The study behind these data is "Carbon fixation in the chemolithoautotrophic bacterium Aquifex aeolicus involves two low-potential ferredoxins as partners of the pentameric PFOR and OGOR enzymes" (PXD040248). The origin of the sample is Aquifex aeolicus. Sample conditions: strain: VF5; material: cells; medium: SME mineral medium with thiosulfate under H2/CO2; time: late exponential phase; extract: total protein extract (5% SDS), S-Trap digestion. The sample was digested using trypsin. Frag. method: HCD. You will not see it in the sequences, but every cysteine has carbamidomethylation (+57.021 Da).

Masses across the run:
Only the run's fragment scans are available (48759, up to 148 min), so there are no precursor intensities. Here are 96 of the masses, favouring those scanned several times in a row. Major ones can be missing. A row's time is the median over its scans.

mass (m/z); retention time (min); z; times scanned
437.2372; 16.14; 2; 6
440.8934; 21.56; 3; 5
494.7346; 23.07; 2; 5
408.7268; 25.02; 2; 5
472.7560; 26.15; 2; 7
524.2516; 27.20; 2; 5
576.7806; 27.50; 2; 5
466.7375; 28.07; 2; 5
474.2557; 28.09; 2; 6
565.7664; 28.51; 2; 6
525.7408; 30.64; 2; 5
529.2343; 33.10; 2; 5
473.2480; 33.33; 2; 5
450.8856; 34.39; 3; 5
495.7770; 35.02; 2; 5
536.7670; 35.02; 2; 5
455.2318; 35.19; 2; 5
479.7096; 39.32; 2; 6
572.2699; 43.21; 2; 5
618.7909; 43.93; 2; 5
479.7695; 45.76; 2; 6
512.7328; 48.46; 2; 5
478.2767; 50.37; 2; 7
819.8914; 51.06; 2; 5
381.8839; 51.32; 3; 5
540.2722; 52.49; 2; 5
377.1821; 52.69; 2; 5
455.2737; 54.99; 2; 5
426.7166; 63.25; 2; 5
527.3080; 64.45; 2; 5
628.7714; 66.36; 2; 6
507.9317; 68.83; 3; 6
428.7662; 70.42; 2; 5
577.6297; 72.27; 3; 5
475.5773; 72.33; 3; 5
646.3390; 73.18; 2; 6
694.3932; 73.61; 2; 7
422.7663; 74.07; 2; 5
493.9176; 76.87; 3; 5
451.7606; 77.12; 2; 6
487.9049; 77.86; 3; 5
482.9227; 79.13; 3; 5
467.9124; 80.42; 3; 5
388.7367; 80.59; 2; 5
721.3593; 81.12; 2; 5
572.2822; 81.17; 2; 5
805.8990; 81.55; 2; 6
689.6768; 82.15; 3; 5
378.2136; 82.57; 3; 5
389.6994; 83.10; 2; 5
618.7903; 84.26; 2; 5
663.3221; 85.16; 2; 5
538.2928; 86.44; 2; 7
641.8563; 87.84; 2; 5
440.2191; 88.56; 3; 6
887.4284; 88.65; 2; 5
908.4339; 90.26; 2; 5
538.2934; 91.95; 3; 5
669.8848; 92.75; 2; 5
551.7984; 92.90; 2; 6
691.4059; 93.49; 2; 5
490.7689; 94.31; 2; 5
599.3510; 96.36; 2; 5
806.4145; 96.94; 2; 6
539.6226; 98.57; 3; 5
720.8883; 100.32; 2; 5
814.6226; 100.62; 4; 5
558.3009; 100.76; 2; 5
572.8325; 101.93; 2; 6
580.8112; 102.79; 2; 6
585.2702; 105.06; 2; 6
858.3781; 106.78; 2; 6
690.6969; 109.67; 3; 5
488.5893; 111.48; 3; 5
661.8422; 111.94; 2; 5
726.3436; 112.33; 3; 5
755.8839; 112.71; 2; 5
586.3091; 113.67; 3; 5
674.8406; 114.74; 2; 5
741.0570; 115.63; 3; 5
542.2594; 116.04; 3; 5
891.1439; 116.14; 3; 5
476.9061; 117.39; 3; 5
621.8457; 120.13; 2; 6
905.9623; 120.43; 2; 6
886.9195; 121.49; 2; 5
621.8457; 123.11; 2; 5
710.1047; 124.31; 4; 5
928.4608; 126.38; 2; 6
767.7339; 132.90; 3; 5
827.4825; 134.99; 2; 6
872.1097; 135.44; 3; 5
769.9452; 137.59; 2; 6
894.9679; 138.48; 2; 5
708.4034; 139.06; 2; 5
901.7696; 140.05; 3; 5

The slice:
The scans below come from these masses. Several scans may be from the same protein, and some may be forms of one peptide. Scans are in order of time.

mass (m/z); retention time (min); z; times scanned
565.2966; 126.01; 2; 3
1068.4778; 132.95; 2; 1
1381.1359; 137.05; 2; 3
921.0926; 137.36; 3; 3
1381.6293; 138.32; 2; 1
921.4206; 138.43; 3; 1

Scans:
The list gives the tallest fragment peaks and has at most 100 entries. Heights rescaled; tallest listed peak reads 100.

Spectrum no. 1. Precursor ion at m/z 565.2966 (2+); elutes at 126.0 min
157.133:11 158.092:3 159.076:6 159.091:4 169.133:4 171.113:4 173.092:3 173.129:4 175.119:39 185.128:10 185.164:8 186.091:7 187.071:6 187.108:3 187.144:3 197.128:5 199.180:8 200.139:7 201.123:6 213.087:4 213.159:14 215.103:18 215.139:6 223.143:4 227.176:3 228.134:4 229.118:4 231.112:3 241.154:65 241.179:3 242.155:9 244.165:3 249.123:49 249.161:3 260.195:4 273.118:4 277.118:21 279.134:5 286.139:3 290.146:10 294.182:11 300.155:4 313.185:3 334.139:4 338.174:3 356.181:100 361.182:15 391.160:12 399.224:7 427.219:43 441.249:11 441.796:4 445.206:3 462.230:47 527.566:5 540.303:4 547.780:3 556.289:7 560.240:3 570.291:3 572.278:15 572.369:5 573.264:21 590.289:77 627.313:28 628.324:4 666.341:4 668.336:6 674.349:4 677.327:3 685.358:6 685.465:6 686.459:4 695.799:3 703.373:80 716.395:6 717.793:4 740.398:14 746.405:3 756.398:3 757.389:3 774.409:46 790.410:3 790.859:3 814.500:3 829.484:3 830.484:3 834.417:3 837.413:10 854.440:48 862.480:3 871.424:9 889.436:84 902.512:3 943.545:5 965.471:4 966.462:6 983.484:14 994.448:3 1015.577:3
Peaks accounted for: y1 +R at 175.12, y2 +D at 290.15, y3 +A at 361.18, y4 +T at 462.23, y5 +Q at 590.29, y6 +L at 703.37, y7 +A at 774.41, y8 +D at 889.44, b2 +(+27.99)-LV at 241.15, b3 +D at 356.18, b4 +A at 427.22, b5 +L at 540.30, y1-NH3 at 158.09, y2-NH3 at 273.12, y4-NH3 at 445.21, y5-H2O at 572.28, y5-NH3 at 573.26, y6-H2O at 685.36, y7-H2O at 756.40, y7-NH3 at 757.39, y8-H2O at 871.42, b2-H2O at 223.14, b3-H2O at 338.17, a2 at 213.16, a4 at 399.22, prec-H2O++ at 556.29, internal-AL-CO at 157.13, internal-DA-CO at 159.08, internal-TA at 173.09, internal-AL at 185.13, internal-DA at 187.07, internal-VD-CO at 187.11, internal-VD at 215.10, internal-VDA at 286.14, internal-DAL at 300.16, internal-ALQ at 313.19
Top hit: (+27.99)-LVDALQTADR - high
Protein: Peroxiredoxin (aq_858, O67024)

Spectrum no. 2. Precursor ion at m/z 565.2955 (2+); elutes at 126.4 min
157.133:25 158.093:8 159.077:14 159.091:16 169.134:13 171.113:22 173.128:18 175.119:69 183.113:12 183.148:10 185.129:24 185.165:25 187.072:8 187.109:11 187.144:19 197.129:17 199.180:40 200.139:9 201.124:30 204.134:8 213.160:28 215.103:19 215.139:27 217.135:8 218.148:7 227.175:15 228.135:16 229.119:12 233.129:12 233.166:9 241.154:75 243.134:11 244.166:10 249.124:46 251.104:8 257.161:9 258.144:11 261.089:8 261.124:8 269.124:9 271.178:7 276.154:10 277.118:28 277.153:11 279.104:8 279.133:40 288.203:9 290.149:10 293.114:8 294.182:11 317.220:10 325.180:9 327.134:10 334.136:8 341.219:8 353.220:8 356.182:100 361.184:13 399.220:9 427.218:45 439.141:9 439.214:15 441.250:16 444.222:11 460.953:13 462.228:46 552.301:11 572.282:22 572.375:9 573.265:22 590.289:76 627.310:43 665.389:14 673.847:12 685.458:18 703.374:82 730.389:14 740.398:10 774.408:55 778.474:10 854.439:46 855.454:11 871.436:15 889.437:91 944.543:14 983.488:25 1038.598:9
Same precursor as scan 1 and at about the same time. Recurring here: scan 1's y1, y2, y3, y4, y5, y6, y7 and y8.
Peaks accounted for: y1 +R at 175.12, y2 +D at 290.15, y3 +A at 361.18, y4 +T at 462.23, y5 +Q at 590.29, y6 +L at 703.37, y7 +A at 774.41, y8 +D at 889.44, b2 +(+27.99)-LV at 241.15, b3 +D at 356.18, b4 +A at 427.22, y1-NH3 at 158.09, y4-H2O at 444.22, y5-H2O at 572.28, y5-NH3 at 573.27, y8-H2O at 871.44, a2 at 213.16, internal-AL-CO at 157.13, internal-DA-CO at 159.08, internal-AL at 185.13, internal-DA at 187.07, internal-VD-CO at 187.11, internal-VD at 215.10
Top hit: (+27.99)-LVDALQTADR - high
Protein: Peroxiredoxin (aq_858, O67024)

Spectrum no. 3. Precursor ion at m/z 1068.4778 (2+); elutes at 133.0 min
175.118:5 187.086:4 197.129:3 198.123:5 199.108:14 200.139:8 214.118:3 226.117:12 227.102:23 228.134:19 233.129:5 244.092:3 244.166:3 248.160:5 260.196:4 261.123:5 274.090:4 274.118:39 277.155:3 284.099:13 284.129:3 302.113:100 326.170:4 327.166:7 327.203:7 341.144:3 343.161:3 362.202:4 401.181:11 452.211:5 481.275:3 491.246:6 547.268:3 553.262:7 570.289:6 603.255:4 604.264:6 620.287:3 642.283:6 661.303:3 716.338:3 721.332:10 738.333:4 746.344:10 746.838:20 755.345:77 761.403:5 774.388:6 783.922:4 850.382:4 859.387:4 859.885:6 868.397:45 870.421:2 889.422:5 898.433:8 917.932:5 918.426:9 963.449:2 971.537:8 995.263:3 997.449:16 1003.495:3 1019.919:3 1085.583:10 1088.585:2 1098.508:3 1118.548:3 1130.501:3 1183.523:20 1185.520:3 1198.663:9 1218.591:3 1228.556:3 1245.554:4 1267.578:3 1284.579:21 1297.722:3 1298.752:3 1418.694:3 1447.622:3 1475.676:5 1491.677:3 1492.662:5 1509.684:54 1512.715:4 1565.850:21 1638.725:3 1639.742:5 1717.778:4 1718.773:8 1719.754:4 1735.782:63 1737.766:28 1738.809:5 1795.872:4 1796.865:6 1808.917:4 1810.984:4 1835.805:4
Peaks accounted for: y2 +TK at 248.16, y3 +N at 362.20, y4 +E at 491.25, y5 +E at 620.29, y6 +T at 721.33, y7 +F at 868.40, y8 +E at 997.45, y9 +W at 1183.52, y10 +T at 1284.58, y12 +PQ at 1509.68, y12++ at 755.35, y13 +E at 1638.73, y14 +P at 1735.78, y15++ +V at 917.93, b2 +DW at 302.11, b3 +V at 401.18, y5-NH3 at 603.26, y12-H2O at 1491.68, y12-NH3 at 1492.66, y12-H2O++ at 746.34, y12-NH3++ at 746.84, y14-H2O at 1717.78, y14-H2O++ at 859.39, y14-NH3++ at 859.89, b2-H2O at 284.10, a2 at 274.12, internal-VP at 197.13, internal-PQ-CO at 198.12, internal-PE-CO at 199.11, internal-PQ at 226.12, internal-PE at 227.10, internal-EN at 244.09, internal-VPE at 326.17, internal-PQT at 327.17, internal-PEPQ at 452.21, internal-PEPQT at 553.26, internal-PQTWE at 642.28, y15++ 13C at 918.43, y13 13C at 1639.74
Top hit: DWVPEPQTWEFTEENTK - very high
Protein: Peroxiredoxin (aq_858, O67024)

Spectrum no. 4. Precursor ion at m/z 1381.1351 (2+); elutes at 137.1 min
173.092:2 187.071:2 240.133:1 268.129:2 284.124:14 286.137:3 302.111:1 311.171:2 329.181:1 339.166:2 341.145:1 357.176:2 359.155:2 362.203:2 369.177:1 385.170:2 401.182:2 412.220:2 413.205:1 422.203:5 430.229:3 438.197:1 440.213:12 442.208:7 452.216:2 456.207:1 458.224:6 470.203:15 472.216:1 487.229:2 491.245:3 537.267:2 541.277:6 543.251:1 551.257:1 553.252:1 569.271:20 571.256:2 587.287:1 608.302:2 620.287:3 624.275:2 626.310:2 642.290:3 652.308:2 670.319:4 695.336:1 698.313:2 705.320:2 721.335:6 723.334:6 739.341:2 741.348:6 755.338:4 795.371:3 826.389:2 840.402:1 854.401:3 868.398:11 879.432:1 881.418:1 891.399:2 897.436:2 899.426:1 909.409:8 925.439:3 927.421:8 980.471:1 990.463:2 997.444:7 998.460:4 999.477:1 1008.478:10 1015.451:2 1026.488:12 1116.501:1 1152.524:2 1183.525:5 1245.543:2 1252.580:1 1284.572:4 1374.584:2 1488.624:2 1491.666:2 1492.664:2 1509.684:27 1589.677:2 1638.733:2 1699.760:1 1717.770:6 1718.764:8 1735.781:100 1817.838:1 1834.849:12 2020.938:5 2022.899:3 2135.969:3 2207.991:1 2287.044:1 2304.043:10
Against scan 3, the neutral mass is about 625.31 Da heavier. Shared peaks include that scan's y6, y7, y8, y9, y10, y12, y13 and y14. Moved by the same mass: that scan's b2 to 927.42 (b9 here), b3 to 1026.49 (b10 here).
Peaks accounted for: y3 +NTK at 362.20, y4 +E at 491.25, y5 +E at 620.29, y6 +T at 721.34, y7 +F at 868.40, y8 +E at 997.44, y9 +W at 1183.53, y10 +T at 1284.57, y12 +PQ at 1509.68, y13 +E at 1638.73, y14 +P at 1735.78, y15 +V at 1834.85, y16 +W at 2020.94, y17 +D at 2135.97, y19 +PA at 2304.04, y19++ at 1152.52, b2 +EG at 187.07, b3 +V at 286.14, b4 +A at 357.18, b5 +T at 458.22, b7 +PA at 626.31, b9 +DW at 927.42, b10 +V at 1026.49, b12 +PE at 1252.58, y12-H2O at 1491.67, y12-NH3 at 1492.66, y14-H2O at 1717.77, y14-NH3 at 1718.76, b3-H2O at 268.13, b4-H2O at 339.17, b5-H2O at 440.21, b6-H2O at 537.27, b7-H2O at 608.30, b8-H2O at 723.33, b9-H2O at 909.41, b10-H2O at 1008.48, a4 at 329.18, a5 at 430.23, a9 at 899.43, internal-AT at 173.09, internal-PAD at 284.12, internal-DW at 302.11, internal-TPAD at 385.17, internal-DWV at 401.18, internal-PEPQ at 452.22, internal-EPQT at 456.21, internal-PADW at 470.20, internal-ADWV at 472.22, internal-PADWV at 569.27, internal-PQTWE at 642.29, internal-PEPQTW at 739.34
Top hit: EGVATPADWVPEPQTWEFTEENTK - very high
Protein: Peroxiredoxin (aq_858, O67024)

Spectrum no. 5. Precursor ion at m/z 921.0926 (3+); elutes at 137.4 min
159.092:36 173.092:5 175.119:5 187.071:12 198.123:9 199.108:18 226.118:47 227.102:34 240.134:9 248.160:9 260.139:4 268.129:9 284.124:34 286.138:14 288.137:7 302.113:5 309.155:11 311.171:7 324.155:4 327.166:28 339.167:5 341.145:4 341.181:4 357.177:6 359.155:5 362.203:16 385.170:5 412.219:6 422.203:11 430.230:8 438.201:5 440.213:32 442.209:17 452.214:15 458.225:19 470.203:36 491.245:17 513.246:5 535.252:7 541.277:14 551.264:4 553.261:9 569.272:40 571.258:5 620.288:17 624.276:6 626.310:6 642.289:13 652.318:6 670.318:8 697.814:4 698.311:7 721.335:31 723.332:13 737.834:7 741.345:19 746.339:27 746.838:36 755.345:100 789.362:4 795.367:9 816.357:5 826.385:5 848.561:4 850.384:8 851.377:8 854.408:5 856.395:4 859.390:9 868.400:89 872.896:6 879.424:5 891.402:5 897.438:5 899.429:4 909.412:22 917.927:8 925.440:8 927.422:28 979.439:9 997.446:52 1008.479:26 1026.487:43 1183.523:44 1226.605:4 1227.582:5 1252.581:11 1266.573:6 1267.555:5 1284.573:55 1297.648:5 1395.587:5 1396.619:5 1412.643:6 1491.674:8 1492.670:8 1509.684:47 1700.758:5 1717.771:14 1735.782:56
The same neutral mass as scan 4, in a different charge state and at about the same time. The peaks in common include that scan's y5, y6, y7, y8, y9, y10, y12 and y14.
Peaks accounted for: y2 +TK at 248.16, y3 +N at 362.20, y4 +E at 491.25, y5 +E at 620.29, y6 +T at 721.34, y7 +F at 868.40, y8 +E at 997.45, y9 +W at 1183.52, y10 +T at 1284.57, y11 +Q at 1412.64, y12 +P at 1509.68, y12++ at 755.35, y14 +PE at 1735.78, y15++ +V at 917.93, b2 +EG at 187.07, b3 +V at 286.14, b4 +A at 357.18, b5 +T at 458.23, b7 +PA at 626.31, b8 +D at 741.35, b9 +W at 927.42, b10 +V at 1026.49, b12 +PE at 1252.58, y3-NH3++ at 173.09, y7-NH3 at 851.38, y8-H2O at 979.44, y10-H2O at 1266.57, y10-NH3 at 1267.56, y11-H2O++ at 697.81, y11-NH3++ at 698.31, y12-H2O at 1491.67, y12-NH3 at 1492.67, y12-H2O++ at 746.34, y12-NH3++ at 746.84, y14-H2O at 1717.77, y14-H2O++ at 859.39, b3-H2O at 268.13, b4-H2O at 339.17, b5-H2O at 440.21, b8-H2O at 723.33, b9-H2O at 909.41, b10-H2O at 1008.48, a5 at 430.23, a9 at 899.43, internal-PQ-CO at 198.12, internal-TP at 199.11, internal-PQ at 226.12, internal-PE at 227.10, internal-PAD at 284.12, internal-DW at 302.11, internal-PQT-H2O at 309.16, internal-PEP at 324.16, internal-PQT at 327.17, internal-ATPA at 341.18, internal-TPAD at 385.17, internal-PEPQ at 452.21, internal-PADW at 470.20, internal-PQTW at 513.25, internal-PEPQT at 553.26, internal-PADWV at 569.27, internal-PQTWE at 642.29, imm(W) at 159.09
Top hit: EGVATPADWVPEPQTWEFTEENTK - very high
Protein: Peroxiredoxin (aq_858, O67024)

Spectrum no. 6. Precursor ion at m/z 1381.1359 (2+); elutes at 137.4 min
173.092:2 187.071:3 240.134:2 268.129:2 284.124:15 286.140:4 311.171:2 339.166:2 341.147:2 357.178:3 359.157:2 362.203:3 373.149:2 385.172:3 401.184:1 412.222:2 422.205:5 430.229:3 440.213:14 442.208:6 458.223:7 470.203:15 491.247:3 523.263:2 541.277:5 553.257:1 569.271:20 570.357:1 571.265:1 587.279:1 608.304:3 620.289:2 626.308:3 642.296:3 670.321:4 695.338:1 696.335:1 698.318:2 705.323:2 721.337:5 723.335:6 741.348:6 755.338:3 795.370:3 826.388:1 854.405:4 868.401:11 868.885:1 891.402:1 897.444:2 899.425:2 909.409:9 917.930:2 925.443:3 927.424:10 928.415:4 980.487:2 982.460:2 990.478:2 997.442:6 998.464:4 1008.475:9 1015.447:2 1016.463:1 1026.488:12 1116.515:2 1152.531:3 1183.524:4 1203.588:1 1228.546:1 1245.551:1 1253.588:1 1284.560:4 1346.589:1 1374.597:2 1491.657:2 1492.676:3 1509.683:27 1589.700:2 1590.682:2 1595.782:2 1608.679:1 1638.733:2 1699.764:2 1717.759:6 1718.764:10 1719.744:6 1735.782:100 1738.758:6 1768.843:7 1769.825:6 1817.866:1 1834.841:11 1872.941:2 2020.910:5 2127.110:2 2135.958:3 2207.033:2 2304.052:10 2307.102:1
Same neutral mass as scan 5, at another charge and at about the same time. Shared peaks include that scan's y7, y8, y9, y10, y12, y12++, y14 and y15++.
Peaks accounted for: y3 +NTK at 362.20, y4 +E at 491.25, y5 +E at 620.29, y6 +T at 721.34, y7 +F at 868.40, y8 +E at 997.44, y9 +W at 1183.52, y10 +T at 1284.56, y12 +PQ at 1509.68, y12++ at 755.34, y13 +E at 1638.73, y14 +P at 1735.78, y15 +V at 1834.84, y15++ at 917.93, y16 +W at 2020.91, y17 +D at 2135.96, y19 +PA at 2304.05, y19++ at 1152.53, b2 +EG at 187.07, b3 +V at 286.14, b4 +A at 357.18, b5 +T at 458.22, b7 +PA at 626.31, b8 +D at 741.35, b9 +W at 927.42, b10 +V at 1026.49, y12-H2O at 1491.66, y12-NH3 at 1492.68, y14-H2O at 1717.76, y14-NH3 at 1718.76, b3-H2O at 268.13, b4-H2O at 339.17, b5-H2O at 440.21, b7-H2O at 608.30, b8-H2O at 723.34, b9-H2O at 909.41, b10-H2O at 1008.48, a5 at 430.23, a9 at 899.43, internal-AT at 173.09, internal-PAD at 284.12, internal-ADW at 373.15, internal-TPAD at 385.17, internal-DWV at 401.18, internal-PADW at 470.20, internal-PADWV at 569.27
Top hit: EGVATPADWVPEPQTWEFTEENTK - very high
Protein: Peroxiredoxin (aq_858, O67024)

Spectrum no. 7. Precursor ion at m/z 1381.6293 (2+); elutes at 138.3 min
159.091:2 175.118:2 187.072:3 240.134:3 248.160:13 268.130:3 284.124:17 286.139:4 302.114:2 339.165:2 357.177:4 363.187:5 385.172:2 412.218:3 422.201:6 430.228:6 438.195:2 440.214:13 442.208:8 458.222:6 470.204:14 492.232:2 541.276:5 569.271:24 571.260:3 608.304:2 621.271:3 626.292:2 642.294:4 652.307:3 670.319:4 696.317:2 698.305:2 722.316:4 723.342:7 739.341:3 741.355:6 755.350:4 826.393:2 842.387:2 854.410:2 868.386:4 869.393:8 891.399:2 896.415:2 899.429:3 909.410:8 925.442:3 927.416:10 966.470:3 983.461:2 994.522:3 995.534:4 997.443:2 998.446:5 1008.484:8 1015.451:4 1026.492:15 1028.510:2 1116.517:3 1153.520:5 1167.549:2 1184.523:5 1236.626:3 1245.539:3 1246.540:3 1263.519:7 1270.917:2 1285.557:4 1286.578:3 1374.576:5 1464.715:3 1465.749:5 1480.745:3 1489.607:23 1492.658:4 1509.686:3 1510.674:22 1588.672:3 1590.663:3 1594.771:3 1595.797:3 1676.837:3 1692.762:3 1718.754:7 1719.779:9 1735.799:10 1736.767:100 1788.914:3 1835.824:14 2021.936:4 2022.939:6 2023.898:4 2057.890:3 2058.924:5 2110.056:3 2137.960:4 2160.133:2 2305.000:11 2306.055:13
Compared with scan 6, the neutral mass is about 0.99 Da heavier. The peaks in common include that scan's b2, b3, b4, b5, b8, b9 and b10. Moved by the same mass: that scan's y3 to 363.19, y4 to 492.23, y5 to 621.27, y6 to 722.32, y7 to 869.39.
Peaks accounted for: y2 +TK at 248.16, y3 +N(+0.98) at 363.19, y4 +E at 492.23, y5 +E at 621.27, y6 +T at 722.32, y7 +F at 869.39, y8 +E at 998.45, y9 +W at 1184.52, y10 +T at 1285.56, y12 +PQ at 1510.67, y14 +PE at 1736.77, y15 +V at 1835.82, y16 +W at 2021.94, y19 +PAD at 2305.00, b2 +EG at 187.07, b3 +V at 286.14, b4 +A at 357.18, b5 +T at 458.22, b8 +PAD at 741.36, b9 +W at 927.42, b10 +V at 1026.49, y12-H2O at 1492.66, y14-H2O at 1718.75, b3-H2O at 268.13, b4-H2O at 339.17, b5-H2O at 440.21, b7-H2O at 608.30, b8-H2O at 723.34, b9-H2O at 909.41, b10-H2O at 1008.48, b18-H2O at 2022.94, b18-NH3 at 2023.90, a5 at 430.23, a9 at 899.43, internal-PAD at 284.12, internal-DW at 302.11, internal-TPAD at 385.17, internal-PADW at 470.20, internal-PADWV at 569.27, internal-PEPQTW at 739.34, imm(W) at 159.09
Top hit: EGVATPADWVPEPQTWEFTEEN(+0.98)TK - very high
Protein: Peroxiredoxin (aq_858, O67024)

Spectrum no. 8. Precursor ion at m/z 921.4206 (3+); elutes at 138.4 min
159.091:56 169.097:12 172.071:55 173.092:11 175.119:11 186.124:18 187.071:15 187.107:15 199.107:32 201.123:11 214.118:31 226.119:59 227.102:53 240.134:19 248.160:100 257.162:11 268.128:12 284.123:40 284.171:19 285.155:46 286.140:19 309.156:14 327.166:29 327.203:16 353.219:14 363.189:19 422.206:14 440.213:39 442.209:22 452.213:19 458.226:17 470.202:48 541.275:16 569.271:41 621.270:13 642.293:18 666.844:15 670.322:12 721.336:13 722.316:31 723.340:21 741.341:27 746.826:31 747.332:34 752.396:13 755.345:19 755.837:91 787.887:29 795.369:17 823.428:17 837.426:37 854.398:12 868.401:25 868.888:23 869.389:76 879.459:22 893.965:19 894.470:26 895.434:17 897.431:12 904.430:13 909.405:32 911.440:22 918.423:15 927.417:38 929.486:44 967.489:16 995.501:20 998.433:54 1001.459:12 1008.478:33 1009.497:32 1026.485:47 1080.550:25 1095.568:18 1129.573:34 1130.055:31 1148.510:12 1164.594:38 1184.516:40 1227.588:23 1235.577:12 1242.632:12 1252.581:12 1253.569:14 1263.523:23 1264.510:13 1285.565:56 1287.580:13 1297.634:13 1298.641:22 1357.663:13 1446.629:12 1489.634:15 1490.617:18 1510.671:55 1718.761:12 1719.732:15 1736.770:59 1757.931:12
Same neutral mass as scan 7, in a different charge state and at about the same time. Shared peaks include scan 7's y5, y6, y7, y8, y9, y10, y12 and y14.
Peaks accounted for: y2 +TK at 248.16, y3 +N(+0.98) at 363.19, y5 +EE at 621.27, y6 +T at 722.32, y7 +F at 869.39, y8 +E at 998.43, y9 +W at 1184.52, y10 +T at 1285.57, y12 +PQ at 1510.67, y12++ at 755.84, y14 +PE at 1736.77, y14++ at 868.89, y15++ +V at 918.42, b2 +EG at 187.07, b3 +V at 286.14, b5 +AT at 458.23, b8 +PAD at 741.34, b9 +W at 927.42, b10 +V at 1026.49, b12 +PE at 1252.58, y3-H2O++ at 173.09, y12-H2O++ at 746.83, y12-NH3++ at 747.33, y14-H2O at 1718.76, y14-NH3 at 1719.73, b3-H2O at 268.13, b5-H2O at 440.21, b8-H2O at 723.34, b9-H2O at 909.41, b10-H2O at 1008.48, internal-PA at 169.10, internal-TP at 199.11, internal-PQ at 226.12, internal-PE at 227.10, internal-PAD at 284.12, internal-PQT-H2O at 309.16, internal-PQT at 327.17, internal-PEPQ at 452.21, internal-PADW at 470.20, internal-PADWV at 569.27, internal-PQTWE at 642.29, imm(W) at 159.09
Top hit: EGVATPADWVPEPQTWEFTEEN(+0.98)TK - very high
Protein: Peroxiredoxin (aq_858, O67024)

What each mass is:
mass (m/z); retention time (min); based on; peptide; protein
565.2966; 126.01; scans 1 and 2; (+27.99)-LVDALQTADR; aq_858
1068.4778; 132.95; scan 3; DWVPEPQTWEFTEENTK; aq_858
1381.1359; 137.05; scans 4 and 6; EGVATPADWVPEPQTWEFTEENTK; aq_858
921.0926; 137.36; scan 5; EGVATPADWVPEPQTWEFTEENTK; aq_858
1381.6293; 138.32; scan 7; EGVATPADWVPEPQTWEFTEEN(+0.98)TK; aq_858
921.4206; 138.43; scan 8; EGVATPADWVPEPQTWEFTEEN(+0.98)TK; aq_858

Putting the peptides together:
- Scans 1, 2, 3, 4, 5, 6, 7 and 8: 3 peptides of Peroxiredoxin (aq_858, O67024). These scans cover residues 157-190 of its 222 residues.